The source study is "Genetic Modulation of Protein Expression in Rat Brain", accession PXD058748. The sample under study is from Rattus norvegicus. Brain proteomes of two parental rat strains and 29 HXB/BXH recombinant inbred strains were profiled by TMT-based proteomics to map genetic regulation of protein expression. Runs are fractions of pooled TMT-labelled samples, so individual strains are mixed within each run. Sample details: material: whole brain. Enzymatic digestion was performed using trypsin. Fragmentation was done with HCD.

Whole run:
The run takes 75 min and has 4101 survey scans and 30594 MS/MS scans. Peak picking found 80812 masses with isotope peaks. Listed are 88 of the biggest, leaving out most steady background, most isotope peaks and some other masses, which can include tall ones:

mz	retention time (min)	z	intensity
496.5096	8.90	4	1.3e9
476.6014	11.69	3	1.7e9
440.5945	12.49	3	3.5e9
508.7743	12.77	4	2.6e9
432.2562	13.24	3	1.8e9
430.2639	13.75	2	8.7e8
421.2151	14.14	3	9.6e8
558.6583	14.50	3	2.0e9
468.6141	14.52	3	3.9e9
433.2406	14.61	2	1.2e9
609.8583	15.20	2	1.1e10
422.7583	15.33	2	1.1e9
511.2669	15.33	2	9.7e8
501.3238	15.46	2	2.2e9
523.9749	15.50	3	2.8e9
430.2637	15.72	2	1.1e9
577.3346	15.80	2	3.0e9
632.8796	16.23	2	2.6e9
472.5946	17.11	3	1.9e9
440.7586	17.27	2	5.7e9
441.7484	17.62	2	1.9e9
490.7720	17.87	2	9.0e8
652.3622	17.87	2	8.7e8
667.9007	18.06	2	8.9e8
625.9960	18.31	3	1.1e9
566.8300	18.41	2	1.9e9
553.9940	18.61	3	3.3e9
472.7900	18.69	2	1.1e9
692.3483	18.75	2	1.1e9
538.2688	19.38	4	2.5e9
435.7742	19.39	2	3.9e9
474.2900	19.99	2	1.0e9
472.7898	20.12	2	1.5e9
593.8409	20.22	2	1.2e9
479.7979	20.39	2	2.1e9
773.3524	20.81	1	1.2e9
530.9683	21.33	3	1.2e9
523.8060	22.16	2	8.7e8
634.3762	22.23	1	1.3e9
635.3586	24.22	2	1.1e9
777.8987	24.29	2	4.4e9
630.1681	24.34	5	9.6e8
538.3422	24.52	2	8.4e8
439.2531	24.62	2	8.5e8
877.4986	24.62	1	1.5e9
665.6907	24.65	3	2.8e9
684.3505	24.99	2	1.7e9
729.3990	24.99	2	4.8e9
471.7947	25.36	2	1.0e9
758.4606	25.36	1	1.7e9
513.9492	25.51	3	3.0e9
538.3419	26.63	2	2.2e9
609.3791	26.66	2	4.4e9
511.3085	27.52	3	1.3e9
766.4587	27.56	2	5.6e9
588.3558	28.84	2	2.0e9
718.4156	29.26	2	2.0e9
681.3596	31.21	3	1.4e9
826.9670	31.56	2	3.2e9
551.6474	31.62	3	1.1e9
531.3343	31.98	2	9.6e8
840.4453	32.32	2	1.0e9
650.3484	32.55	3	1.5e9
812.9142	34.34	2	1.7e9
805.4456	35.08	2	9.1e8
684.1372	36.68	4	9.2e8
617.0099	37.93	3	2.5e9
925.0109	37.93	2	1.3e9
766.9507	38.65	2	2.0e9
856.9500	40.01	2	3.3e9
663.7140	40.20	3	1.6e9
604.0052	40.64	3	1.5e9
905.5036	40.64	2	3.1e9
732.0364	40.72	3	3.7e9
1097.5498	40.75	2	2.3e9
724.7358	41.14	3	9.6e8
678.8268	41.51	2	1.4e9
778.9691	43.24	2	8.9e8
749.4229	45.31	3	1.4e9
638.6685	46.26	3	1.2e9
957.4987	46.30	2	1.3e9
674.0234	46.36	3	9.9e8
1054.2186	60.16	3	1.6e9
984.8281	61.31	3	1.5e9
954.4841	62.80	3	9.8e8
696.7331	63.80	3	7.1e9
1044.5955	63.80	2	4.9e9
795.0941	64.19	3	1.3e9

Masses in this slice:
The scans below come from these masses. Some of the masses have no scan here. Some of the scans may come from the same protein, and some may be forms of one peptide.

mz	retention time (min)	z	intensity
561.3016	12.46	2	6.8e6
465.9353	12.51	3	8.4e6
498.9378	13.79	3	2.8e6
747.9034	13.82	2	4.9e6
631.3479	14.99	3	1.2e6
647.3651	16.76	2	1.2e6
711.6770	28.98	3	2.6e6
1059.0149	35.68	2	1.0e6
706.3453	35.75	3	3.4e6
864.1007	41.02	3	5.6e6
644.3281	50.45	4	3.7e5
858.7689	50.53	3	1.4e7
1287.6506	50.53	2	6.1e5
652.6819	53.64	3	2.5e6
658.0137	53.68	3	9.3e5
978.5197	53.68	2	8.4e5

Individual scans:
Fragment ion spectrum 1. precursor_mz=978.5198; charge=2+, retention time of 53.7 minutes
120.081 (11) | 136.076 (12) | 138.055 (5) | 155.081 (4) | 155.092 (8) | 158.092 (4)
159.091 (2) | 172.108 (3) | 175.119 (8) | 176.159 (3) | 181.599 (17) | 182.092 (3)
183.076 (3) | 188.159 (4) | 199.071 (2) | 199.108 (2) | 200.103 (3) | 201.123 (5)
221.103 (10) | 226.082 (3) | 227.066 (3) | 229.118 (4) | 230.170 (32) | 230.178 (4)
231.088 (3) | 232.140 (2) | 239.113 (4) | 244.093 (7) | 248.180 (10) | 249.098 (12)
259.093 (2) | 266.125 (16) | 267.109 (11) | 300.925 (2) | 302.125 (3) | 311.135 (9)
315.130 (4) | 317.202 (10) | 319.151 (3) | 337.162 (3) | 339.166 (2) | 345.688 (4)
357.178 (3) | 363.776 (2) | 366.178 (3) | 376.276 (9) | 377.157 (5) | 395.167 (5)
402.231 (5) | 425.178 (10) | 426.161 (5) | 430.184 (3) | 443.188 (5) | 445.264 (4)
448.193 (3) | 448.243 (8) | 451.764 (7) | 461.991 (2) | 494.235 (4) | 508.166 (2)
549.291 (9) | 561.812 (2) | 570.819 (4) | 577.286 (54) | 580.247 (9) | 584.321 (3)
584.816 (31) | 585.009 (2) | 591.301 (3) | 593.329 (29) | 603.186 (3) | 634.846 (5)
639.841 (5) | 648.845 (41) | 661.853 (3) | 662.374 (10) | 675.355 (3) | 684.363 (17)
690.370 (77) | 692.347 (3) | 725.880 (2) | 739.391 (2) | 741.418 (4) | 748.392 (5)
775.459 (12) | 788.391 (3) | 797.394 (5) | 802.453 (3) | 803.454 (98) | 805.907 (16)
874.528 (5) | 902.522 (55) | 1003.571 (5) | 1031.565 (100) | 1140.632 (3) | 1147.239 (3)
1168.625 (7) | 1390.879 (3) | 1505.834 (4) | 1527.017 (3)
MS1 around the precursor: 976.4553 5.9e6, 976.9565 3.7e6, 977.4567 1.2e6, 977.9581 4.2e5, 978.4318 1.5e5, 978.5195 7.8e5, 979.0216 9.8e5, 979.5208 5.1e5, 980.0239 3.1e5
Explained peaks:
172.108 internal QA-28
200.103 internal QA
201.123 internal VE-28
229.118 internal VE
230.170 tag ion
239.113 internal EH-28
244.093 internal QD
249.098 internal EH-18
266.125 internal HQ
267.109 internal EH
315.130 internal AQD
317.202 b1
337.162 internal HQA
357.178 internal QDI
366.178 internal VEH
377.157 internal EHQ-18
395.167 internal EHQ
443.188 internal QAQD
448.243 b2
494.235 internal VEHQ
549.291 a3
577.286 b3
584.816 b8^2+
639.841 b9-18^2+
648.845 b9^2+
662.374 a4
675.355 b10-18^2+
684.363 b10^2+
690.370 b4
739.391 b11-18^2+
748.392 b11^2+
775.459 a5
797.394 b12-17^2+
803.454 b5
805.907 b12^2+
874.528 a6
902.522 b6
1003.571 a7
1031.565 b7
1140.632 a8
1168.625 b8
Candidate: [TMT6plex]-SMELLVEHQAQDILT (confidence 0.99)

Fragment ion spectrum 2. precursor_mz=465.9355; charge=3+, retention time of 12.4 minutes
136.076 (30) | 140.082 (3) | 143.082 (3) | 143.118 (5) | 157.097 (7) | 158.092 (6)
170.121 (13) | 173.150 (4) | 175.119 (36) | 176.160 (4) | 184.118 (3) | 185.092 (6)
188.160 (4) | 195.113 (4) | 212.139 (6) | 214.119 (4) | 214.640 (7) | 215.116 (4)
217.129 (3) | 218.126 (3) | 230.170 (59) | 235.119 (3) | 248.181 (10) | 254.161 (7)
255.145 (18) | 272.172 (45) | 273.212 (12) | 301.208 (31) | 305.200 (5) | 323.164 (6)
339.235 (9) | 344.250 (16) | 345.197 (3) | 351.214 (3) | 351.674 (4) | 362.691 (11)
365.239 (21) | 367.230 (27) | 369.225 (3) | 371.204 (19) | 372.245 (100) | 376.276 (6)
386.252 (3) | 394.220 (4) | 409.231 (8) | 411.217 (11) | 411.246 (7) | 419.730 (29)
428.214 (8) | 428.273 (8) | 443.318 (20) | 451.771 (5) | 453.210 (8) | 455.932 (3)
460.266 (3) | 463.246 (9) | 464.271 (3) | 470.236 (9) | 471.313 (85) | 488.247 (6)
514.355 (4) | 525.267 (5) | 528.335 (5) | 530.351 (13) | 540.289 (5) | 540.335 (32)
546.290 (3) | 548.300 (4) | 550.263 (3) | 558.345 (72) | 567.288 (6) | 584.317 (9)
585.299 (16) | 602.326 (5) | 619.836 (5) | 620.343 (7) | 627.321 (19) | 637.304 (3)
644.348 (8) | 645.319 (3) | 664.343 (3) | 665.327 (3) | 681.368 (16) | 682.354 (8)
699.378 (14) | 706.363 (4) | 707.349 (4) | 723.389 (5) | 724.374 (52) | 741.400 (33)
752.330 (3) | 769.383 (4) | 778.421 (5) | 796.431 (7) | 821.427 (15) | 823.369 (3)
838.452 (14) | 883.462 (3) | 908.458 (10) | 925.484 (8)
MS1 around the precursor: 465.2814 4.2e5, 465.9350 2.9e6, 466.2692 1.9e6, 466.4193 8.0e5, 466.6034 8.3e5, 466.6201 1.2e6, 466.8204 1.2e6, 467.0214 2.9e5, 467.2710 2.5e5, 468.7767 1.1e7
Explained peaks:
157.097 internal SP-28
158.092 y1-17
175.119 y1
185.092 internal SP
195.113 internal PP
214.640 y3^2+
230.170 tag ion
254.161 y2-18
255.145 y2-17
272.172 y2
273.212 a1
301.208 b1
344.250 a2
362.691 y6-17^2+
371.204 y6^2+
372.245 b2
411.217 y7-17^2+
411.246 y3-17
419.730 y7^2+
428.273 y3
443.318 a3
463.246 y8^2+
470.236 internal PSER
471.313 b3
530.351 a4
540.289 y4-17
540.335 b4-18
548.300 y10^2+
558.345 b4
567.288 internal PPSER
627.321 y5-17
644.348 y5
664.343 internal PPSERP
723.389 y6-18
724.374 y6-17
741.400 y6
821.427 y7-17
838.452 y7
908.458 y8-17
925.484 y8
Candidate: [TMT6plex]-AAVSPPSERPR (confidence 0.99)

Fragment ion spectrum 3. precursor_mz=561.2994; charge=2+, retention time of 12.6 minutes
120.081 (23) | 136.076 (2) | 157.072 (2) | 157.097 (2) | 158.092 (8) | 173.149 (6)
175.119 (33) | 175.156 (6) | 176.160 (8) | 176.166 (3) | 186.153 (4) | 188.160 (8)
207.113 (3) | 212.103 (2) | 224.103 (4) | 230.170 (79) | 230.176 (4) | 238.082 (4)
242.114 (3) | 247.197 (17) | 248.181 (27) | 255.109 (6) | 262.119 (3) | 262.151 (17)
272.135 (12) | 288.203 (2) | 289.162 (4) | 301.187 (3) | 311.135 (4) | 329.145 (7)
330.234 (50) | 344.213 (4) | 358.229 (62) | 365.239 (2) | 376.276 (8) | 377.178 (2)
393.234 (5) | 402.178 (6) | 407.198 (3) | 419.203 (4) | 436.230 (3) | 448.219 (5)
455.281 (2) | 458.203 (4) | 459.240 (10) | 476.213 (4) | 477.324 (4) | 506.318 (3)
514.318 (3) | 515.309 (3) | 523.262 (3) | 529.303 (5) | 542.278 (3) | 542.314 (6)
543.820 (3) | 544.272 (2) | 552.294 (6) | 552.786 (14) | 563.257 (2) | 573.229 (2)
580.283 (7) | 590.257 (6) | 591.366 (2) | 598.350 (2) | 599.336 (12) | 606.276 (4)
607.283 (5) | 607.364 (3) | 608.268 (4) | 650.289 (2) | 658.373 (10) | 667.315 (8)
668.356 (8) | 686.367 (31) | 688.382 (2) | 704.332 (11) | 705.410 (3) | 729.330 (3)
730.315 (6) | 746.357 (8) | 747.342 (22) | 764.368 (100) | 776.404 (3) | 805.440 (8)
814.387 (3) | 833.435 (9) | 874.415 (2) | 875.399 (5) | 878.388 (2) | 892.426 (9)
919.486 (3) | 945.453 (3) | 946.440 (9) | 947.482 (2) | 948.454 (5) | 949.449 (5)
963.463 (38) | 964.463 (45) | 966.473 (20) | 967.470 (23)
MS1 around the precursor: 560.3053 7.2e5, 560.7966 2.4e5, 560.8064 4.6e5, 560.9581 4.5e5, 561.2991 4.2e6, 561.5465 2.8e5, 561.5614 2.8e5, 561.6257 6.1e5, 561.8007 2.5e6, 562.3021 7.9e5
Explained peaks:
120.081 immonium F
158.092 y1-17
175.119 y1
224.103 internal PSG-18
230.170 tag ion
242.114 internal PSG
262.119 internal FN
272.135 y2-17
289.162 y2
329.145 internal PSGS
330.234 a1
358.229 b1
419.203 y3-17
436.230 y3
455.281 b2
476.213 internal PSGSF
514.318 a3
523.262 y4
542.314 b3
552.294 parent-18^2+
552.786 parent-17^2+
563.257 y5-17
580.283 y5
590.257 internal PSGSFN
599.336 b4
650.289 y6-17
658.373 a5
667.315 y6
668.356 b5-18
686.367 b5
746.357 y7-18
747.342 y7-17
764.368 y7
805.440 a6
833.435 b6
919.486 a7
947.482 b7
Candidate: [TMT6plex]-QPSGSFNR (confidence 0.99)

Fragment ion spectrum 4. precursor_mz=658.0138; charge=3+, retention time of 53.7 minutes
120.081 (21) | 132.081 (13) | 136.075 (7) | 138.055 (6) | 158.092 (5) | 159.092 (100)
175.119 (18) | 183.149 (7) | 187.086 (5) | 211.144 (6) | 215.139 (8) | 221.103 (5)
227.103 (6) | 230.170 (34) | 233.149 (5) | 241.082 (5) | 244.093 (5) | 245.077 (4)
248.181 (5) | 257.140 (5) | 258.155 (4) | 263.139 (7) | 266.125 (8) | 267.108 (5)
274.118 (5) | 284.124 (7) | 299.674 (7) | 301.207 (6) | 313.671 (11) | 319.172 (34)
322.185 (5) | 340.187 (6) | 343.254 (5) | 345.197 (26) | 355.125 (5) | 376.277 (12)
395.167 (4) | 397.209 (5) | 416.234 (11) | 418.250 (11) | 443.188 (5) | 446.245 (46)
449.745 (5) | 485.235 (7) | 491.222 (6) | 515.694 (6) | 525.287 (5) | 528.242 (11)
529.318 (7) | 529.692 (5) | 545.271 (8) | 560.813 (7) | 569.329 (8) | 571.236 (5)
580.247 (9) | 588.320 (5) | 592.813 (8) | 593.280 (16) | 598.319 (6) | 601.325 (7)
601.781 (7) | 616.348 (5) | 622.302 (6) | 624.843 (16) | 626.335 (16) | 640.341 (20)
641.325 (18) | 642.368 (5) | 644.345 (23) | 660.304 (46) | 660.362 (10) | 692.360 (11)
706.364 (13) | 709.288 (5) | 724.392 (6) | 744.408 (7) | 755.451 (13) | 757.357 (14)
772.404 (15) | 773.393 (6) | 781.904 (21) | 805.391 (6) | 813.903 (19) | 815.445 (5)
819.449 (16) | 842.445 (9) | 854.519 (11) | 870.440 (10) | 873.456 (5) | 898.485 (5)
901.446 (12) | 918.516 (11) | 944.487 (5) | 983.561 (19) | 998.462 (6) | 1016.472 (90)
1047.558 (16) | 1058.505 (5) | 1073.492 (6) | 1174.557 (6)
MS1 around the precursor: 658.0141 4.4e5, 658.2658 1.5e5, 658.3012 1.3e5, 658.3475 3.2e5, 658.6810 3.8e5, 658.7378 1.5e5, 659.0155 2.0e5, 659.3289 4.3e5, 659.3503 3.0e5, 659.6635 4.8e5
Relative to scan 1, the neutral mass is about 15.99 Da heavier. Shifted by that mass: that scan's b3 to 593.280, b4 to 706.364, b5 to 819.449, b6 to 918.516, b7 to 1047.558.
Explained peaks:
215.139 y2-18
230.170 tag ion
233.149 y2
592.813 b8^2+
593.280 b3
642.368 b4-64
660.362 y6
692.360 b10^2+
706.364 b4
755.451 b5-64
805.391 b12-17^2+
813.903 b12^2+
819.449 b5
854.519 b6-64
870.440 b13^2+
918.516 b6
983.561 b7-64
1047.558 b7
Candidate: [TMT6plex]-SM[Oxidation]ELLVEHQAQDILT (confidence 0.90)

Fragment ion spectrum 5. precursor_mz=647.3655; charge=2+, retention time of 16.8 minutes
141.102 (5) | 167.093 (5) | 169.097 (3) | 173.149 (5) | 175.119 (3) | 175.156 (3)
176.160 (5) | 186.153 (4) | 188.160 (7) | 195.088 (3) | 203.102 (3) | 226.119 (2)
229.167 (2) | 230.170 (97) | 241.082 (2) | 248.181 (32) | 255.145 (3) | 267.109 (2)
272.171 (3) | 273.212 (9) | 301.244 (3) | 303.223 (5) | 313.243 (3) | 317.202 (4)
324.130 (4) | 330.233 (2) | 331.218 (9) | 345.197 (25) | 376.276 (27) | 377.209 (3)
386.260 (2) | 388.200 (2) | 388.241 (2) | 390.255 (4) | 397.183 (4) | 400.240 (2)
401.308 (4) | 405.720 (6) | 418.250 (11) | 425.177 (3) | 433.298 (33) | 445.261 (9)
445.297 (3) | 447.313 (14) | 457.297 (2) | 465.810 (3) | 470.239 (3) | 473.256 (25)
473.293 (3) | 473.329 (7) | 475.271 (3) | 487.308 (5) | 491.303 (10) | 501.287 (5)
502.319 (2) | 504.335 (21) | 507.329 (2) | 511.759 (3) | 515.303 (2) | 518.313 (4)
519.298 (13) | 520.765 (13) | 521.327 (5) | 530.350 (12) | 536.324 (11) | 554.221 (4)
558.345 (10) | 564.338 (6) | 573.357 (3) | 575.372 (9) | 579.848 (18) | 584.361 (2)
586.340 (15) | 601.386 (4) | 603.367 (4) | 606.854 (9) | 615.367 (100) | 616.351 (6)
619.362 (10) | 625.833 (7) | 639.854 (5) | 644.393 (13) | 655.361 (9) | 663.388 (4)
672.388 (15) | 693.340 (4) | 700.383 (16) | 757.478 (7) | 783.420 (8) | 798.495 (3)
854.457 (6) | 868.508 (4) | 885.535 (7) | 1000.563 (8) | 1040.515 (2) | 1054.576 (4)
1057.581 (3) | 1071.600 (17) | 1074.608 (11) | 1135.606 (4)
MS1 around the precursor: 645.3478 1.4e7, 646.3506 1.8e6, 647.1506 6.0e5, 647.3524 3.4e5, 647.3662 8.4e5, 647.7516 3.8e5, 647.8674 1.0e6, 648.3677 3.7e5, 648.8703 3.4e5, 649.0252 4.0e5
Explained peaks:
230.170 tag ion
317.202 a1
345.197 b1
376.276 y1
445.261 a2
447.313 y2
473.256 b2
475.271 y6^2+
530.350 y3-64
558.345 a3
586.340 b3
615.367 parent-64^2+
644.393 y4-64
672.388 a4
700.383 b4
757.478 y5-64
783.420 b5-64
854.457 b6-64
885.535 y6-64
Candidate: [TMT6plex]-DQLNM[Oxidation]AK[TMT6plex] (confidence 0.98)

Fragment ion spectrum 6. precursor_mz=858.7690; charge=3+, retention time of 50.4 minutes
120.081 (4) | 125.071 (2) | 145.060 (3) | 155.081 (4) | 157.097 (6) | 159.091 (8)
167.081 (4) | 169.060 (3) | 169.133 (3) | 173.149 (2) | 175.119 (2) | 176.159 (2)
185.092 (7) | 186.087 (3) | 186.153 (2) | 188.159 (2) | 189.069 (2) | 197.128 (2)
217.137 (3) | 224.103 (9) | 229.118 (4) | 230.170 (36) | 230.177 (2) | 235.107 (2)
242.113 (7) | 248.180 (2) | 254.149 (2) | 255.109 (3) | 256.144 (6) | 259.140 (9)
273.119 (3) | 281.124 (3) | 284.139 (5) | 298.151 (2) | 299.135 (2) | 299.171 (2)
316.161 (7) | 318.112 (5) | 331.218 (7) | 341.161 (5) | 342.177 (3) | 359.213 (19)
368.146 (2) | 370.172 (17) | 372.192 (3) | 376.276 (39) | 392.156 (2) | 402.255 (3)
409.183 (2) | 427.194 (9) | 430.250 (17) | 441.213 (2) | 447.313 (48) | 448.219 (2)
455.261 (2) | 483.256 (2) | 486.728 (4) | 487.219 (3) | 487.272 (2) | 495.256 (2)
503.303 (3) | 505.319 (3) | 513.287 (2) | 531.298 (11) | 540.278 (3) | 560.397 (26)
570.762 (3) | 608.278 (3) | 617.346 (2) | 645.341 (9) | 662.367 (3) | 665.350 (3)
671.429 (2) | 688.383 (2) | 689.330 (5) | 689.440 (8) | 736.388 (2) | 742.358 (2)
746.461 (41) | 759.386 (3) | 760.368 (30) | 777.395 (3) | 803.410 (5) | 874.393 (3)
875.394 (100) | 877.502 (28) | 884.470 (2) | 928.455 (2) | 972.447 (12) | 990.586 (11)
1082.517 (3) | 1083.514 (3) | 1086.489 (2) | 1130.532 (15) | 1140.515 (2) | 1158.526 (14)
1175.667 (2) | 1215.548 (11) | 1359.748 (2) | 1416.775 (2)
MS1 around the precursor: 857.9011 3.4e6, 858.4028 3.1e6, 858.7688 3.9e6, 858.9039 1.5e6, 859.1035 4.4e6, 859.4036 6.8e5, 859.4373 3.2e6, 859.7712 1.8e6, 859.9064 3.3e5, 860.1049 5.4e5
Explained peaks:
145.060 internal SG
155.081 internal GP
157.097 internal PS-28
159.091 immonium W
167.081 internal PS-18
185.092 internal PS
186.087 internal GQ
189.069 internal MG
224.103 internal GPS-18
230.170 tag ion
242.113 internal GPS
255.109 internal SGQ-18
256.144 internal PW-28
273.119 internal SGQ
284.139 internal PW
299.135 internal GPSG
299.171 internal GQL
318.112 internal MGE
331.218 a1
341.161 internal PWG
359.213 b1
370.172 internal PSGQ
376.276 y1
402.255 a2
430.250 b2
447.313 y2
483.256 internal PSGQL
503.303 a3
513.287 b3-18
531.298 b3
560.397 y3
617.346 a4
645.341 b4
671.429 y4-18
689.440 y4
742.358 b5-18
746.461 y5
760.368 b5
875.394 b6
877.502 y6
972.447 b7
990.586 y7
1130.532 a8
1140.515 b8-18
1158.526 b8
1175.667 y9
1215.548 b9
1359.748 y11
1416.775 y12
Candidate: [TMT6plex]-EATNDDPWGPSGQLMGEIAK[TMT6plex] (confidence 0.99)

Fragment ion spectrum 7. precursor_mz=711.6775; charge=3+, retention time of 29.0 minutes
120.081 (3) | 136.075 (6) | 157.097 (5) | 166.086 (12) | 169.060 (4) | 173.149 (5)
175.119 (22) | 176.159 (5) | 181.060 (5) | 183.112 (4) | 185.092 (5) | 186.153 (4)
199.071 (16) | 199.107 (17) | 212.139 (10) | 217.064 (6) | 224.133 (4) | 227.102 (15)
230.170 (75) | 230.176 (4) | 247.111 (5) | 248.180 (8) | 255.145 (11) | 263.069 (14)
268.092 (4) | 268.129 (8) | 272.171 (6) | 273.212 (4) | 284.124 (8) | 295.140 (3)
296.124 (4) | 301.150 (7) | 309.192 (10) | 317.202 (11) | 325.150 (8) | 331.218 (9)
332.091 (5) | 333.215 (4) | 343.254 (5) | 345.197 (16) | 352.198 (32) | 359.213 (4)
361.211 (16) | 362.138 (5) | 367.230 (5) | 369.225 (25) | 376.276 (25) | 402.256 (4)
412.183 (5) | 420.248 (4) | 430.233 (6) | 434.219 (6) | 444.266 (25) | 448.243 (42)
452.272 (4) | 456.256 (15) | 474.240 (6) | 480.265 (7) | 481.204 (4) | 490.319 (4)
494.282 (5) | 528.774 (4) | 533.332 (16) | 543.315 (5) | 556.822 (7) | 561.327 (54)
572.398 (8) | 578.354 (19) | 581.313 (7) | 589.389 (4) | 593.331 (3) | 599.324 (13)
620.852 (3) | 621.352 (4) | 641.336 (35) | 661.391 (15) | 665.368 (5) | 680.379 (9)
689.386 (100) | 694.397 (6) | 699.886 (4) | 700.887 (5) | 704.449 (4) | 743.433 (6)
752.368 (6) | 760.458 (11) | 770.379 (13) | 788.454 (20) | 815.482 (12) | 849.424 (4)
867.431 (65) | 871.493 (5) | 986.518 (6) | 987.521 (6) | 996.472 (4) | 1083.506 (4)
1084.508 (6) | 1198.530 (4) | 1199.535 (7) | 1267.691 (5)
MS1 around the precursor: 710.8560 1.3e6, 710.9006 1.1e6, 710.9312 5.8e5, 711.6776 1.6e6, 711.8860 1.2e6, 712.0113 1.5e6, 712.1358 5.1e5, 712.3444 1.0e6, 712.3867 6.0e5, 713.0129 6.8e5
Explained peaks:
157.097 internal SP-28
175.119 y1
185.092 internal SP
199.107 internal EP-28
227.102 internal EP
230.170 tag ion
247.111 internal VM[Oxidation]
255.145 y2-17
263.069 internal M[Oxidation]D
272.171 y2
284.124 internal PEG
333.215 a1
352.198 y3-17
361.211 b1
362.138 internal VM[Oxidation]D
369.225 y3
412.183 internal PEGQ
420.248 a2
430.233 b2-18
434.219 y8^2+
448.243 b2
456.256 y4
533.332 a3
543.315 b3-18
561.327 b3
641.336 y6
661.391 a4
689.386 b4
752.368 y7-18
760.458 a5
770.379 y7
788.454 b5
849.424 y8-18
867.431 y8
871.493 b6-64
986.518 b7-64
987.521 b7-64 isotope
996.472 y9
1083.506 y10
1198.530 y11
Candidate: [TMT6plex]-MSLQVM[Oxidation]DSEPEGQSPPR (confidence 0.99)

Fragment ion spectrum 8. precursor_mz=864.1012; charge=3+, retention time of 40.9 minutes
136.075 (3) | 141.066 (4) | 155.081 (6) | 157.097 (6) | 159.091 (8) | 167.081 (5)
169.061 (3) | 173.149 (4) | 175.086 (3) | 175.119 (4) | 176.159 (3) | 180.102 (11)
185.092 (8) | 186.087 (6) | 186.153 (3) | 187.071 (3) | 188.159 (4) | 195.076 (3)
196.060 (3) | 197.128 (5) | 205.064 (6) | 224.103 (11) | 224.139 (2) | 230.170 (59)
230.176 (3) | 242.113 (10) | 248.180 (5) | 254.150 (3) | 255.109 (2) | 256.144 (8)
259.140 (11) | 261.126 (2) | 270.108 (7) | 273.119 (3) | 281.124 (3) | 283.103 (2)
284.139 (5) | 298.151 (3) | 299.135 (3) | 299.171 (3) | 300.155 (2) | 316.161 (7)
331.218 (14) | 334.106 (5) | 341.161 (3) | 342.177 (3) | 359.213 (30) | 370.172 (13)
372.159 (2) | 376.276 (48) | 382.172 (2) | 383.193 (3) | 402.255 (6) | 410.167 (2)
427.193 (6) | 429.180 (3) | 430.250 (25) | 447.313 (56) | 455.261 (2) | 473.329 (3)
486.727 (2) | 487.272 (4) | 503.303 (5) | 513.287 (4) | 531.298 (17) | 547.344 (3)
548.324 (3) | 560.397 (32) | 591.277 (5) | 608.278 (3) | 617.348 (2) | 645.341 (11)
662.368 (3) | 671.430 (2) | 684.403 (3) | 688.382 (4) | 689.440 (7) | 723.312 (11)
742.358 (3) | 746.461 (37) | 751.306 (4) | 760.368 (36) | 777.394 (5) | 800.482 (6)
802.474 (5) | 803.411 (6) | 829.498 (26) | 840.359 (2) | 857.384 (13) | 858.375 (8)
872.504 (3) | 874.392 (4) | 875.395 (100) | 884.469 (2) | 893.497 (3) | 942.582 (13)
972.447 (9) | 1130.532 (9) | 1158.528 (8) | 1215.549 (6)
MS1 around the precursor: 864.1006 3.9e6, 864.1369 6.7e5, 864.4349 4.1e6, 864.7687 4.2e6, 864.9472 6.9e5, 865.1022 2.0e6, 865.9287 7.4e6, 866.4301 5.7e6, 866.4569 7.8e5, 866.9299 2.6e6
Against scan 6, this peptide measures about 16.00 Da heavier. Recurring here: that scan's b7, b8, b9, y1, y2, y3, y4 and y5. Shifted by that mass: scan 6's y6 to 893.497.
Explained peaks:
155.081 internal GP
157.097 internal PS-28
159.091 immonium W
167.081 internal PS-18
169.061 internal GE-18
185.092 internal PS
186.087 internal GQ
187.071 internal GE
205.064 internal M[Oxidation]G
224.103 internal GPS-18
230.170 tag ion
242.113 internal GPS
255.109 internal SGQ-18
256.144 internal PW-28
261.126 internal LM[Oxidation]
273.119 internal SGQ
284.139 internal PW
299.135 internal GPSG
299.171 internal GQL
300.155 internal GEI
331.218 a1
334.106 internal M[Oxidation]GE
341.161 internal PWG
359.213 b1
370.172 internal PSGQ
376.276 y1
402.255 a2
430.250 b2
447.313 y2
503.303 a3
513.287 b3-18
531.298 b3
560.397 y3
617.348 a4
645.341 b4
671.430 y4-18
688.382 y11^2+
689.440 y4
742.358 b5-18
746.461 y5
760.368 b5
829.498 y6-64
857.384 b6-18
858.375 b6-17
875.395 b6
893.497 y6
942.582 y7-64
972.447 b7
1130.532 a8
1158.528 b8
1215.549 b9
Candidate: [TMT6plex]-EATNDDPWGPSGQLM[Oxidation]GEIAK[TMT6plex] (confidence 0.99)

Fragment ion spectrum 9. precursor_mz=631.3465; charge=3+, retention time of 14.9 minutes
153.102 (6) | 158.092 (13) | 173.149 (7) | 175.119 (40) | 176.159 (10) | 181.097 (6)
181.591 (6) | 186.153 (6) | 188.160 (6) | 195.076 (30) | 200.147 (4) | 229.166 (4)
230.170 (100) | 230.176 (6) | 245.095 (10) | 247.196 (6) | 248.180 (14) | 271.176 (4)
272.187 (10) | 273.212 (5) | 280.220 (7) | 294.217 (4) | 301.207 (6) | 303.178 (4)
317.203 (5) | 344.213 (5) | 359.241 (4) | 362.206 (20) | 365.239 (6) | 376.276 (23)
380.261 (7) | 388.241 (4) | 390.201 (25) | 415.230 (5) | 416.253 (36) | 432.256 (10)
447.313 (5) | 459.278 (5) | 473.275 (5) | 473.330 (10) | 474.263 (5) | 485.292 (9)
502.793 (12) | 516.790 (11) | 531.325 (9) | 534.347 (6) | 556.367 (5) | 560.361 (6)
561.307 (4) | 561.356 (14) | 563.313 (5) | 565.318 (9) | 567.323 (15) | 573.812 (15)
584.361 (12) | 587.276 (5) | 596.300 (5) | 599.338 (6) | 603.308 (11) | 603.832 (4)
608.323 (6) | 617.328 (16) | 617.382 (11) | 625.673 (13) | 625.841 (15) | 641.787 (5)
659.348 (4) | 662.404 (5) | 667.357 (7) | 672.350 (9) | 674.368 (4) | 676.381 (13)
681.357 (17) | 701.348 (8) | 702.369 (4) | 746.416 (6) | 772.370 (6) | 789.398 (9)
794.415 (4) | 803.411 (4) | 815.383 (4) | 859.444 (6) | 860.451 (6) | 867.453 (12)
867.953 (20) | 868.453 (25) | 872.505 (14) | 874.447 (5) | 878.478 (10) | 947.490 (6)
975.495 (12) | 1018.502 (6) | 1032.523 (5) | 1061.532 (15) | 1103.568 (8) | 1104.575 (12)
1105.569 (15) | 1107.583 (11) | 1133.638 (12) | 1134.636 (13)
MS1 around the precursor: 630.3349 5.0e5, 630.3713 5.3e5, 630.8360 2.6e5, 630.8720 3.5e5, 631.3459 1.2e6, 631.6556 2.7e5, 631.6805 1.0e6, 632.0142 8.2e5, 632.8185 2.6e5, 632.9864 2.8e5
Explained peaks:
158.092 y1-17
175.119 y1
230.170 tag ion
271.176 y2-17
294.217 b1^2+
415.230 y4-17
416.253 b3^2+
432.256 y4
473.275 b4^2+
516.790 b5^2+
531.325 y5
573.812 b6^2+
608.323 b7-18^2+
617.328 b7^2+
625.673 parent-17^3+
672.350 b8-18^2+
681.357 b8^2+
746.416 y7
860.451 y8
947.490 y9
1061.532 y10
Candidate: [TMT6plex]-K[TMT6plex]EDNSNSQVSGLR (confidence 0.99)

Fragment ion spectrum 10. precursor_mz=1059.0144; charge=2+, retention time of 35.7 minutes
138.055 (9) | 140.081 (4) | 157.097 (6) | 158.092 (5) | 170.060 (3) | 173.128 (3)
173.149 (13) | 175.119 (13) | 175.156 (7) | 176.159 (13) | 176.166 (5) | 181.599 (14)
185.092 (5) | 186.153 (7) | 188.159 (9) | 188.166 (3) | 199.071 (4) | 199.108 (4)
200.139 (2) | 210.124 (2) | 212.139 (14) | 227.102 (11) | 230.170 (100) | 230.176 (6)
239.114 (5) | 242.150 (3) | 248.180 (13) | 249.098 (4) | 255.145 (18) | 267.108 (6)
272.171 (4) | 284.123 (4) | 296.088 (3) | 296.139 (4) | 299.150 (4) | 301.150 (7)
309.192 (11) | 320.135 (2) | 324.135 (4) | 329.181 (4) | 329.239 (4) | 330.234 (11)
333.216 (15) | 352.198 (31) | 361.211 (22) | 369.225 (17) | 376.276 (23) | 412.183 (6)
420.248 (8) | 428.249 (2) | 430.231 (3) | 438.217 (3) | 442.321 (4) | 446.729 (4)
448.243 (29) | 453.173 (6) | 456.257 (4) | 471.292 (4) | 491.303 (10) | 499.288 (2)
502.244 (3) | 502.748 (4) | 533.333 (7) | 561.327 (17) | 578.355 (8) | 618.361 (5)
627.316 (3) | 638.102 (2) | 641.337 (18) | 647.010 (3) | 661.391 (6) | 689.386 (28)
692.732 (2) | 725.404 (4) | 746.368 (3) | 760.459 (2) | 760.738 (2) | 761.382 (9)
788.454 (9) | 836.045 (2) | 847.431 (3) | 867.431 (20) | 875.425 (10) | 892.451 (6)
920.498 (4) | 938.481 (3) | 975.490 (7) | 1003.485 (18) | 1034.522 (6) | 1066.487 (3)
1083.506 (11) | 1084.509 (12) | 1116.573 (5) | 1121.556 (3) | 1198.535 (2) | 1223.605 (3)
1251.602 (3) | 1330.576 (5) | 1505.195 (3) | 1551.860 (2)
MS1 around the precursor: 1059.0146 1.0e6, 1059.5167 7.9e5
Relative to scan 7, the neutral mass is about 16.00 Da lighter. Recurring here: that scan's y1, y2, y3, y4, y6, y8, y10 and y11.
Explained peaks:
158.092 y1-17
175.119 y1
230.170 tag ion
255.145 y2-17
272.171 y2
284.123 internal PEG
329.181 internal SLQ
333.216 a1
352.198 y3-17
361.211 b1
369.225 y3
412.183 internal PEGQ
420.248 a2
428.249 internal SLQV
430.231 b2-18
448.243 b2
456.257 y4
533.333 a3
561.327 b3
641.337 y6
661.391 a4
689.386 b4
760.459 a5
788.454 b5
867.431 y8
1034.522 b7
1066.487 y10-17
1083.506 y10
1084.509 y10 isotope
1121.556 b8
1198.535 y11
Candidate: [TMT6plex]-MSLQVMDSEPEGQSPPR (confidence 0.99)

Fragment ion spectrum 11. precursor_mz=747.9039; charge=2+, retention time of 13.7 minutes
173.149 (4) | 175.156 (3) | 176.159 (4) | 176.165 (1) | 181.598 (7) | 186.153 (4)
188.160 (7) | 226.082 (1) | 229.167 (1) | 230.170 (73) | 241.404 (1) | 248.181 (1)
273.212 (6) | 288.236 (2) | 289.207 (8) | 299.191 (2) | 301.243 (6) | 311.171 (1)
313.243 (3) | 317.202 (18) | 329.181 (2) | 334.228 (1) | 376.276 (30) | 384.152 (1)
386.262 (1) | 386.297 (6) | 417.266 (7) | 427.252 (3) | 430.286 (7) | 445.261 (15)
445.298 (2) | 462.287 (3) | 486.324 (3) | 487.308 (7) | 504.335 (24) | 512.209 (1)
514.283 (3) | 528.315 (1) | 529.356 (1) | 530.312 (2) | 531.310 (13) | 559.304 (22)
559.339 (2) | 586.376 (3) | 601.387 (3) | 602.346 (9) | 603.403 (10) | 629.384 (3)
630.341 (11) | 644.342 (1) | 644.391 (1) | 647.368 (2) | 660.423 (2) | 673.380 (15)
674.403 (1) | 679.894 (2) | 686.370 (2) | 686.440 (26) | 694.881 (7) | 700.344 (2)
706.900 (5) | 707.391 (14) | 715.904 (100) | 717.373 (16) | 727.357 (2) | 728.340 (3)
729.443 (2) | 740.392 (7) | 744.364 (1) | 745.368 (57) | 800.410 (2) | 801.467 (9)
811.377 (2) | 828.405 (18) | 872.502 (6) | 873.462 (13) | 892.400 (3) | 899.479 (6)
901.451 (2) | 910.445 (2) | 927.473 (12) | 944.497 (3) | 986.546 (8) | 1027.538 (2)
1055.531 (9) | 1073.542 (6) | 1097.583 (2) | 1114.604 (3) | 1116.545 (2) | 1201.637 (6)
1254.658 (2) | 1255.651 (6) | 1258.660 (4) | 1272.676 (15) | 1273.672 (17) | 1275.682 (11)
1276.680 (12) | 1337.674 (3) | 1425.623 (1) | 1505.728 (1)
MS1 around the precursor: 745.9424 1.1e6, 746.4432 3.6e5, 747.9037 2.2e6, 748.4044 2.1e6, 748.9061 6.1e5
Explained peaks:
230.170 tag ion
289.207 a1
317.202 b1
376.276 y1
417.266 a2
427.252 b2-18
445.261 b2
486.324 y2-18
487.308 y2-17
504.335 y2
531.310 a3
559.304 b3
586.376 y3-17
602.346 a4
603.403 y3
630.341 b4
686.440 y4-64
715.904 parent-64^2+
717.373 a5
727.357 b5-18
728.340 b5-17
745.368 b5
801.467 y5-64
828.405 b6-64
872.502 y6-64
892.400 b6
927.473 b7-64
986.546 y7-64
1055.531 b8-64
1114.604 y8-64
Candidate: [TMT6plex]-SQNADM[Oxidation]VQK[TMT6plex] (confidence 0.99)

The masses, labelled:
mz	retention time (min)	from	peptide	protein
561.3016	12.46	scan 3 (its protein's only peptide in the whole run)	[TMT6plex]-QPSGSFNR	Lmod1 (rests on one peptide)
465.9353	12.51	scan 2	[TMT6plex]-AAVSPPSERPR	Inpp5j
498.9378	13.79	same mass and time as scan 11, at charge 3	[TMT6plex]-SQNADM[Oxidation]VQK[TMT6plex]	Clint1
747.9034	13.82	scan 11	[TMT6plex]-SQNADM[Oxidation]VQK[TMT6plex]	Clint1
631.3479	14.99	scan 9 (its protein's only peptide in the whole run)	[TMT6plex]-K[TMT6plex]EDNSNSQVSGLR	Efcab14 (rests on one peptide)
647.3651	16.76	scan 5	[TMT6plex]-DQLNM[Oxidation]AK[TMT6plex]	Inpp5j
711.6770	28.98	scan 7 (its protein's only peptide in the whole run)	[TMT6plex]-MSLQVM[Oxidation]DSEPEGQSPPR	Plppr4 (rests on one peptide)
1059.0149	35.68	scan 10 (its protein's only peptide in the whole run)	[TMT6plex]-MSLQVMDSEPEGQSPPR	Plppr4 (rests on one peptide)
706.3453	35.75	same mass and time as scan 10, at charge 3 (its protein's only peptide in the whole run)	[TMT6plex]-MSLQVMDSEPEGQSPPR	Plppr4 (rests on one peptide)
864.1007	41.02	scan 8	[TMT6plex]-EATNDDPWGPSGQLM[Oxidation]GEIAK[TMT6plex]	Clint1
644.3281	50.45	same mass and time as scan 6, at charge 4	[TMT6plex]-EATNDDPWGPSGQLMGEIAK[TMT6plex]	Clint1
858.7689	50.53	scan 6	[TMT6plex]-EATNDDPWGPSGQLMGEIAK[TMT6plex]	Clint1
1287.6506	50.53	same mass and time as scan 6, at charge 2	[TMT6plex]-EATNDDPWGPSGQLMGEIAK[TMT6plex]	Clint1
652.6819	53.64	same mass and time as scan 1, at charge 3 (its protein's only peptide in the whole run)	[TMT6plex]-SMELLVEHQAQDILT	Psmd13 (rests on one peptide)
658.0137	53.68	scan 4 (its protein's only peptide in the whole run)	[TMT6plex]-SM[Oxidation]ELLVEHQAQDILT	Psmd13 (rests on one peptide)
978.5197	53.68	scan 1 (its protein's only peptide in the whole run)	[TMT6plex]-SMELLVEHQAQDILT	Psmd13 (rests on one peptide)

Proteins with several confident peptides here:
- Scans 2 and 5: 2 peptides of Phosphatidylinositol 4,5-bisphosphate 5-phosphatase A (Inpp5j, Q9JMC1). These scans cover residues 66-76 and 627-633 of its 1001 residues.
- Scans 6, 8 and 11: 2 peptides of Clathrin interactor 1 (Clint1, A0A0G2JW94). These scans cover residues 30-49 and 457-465 of its 623 residues.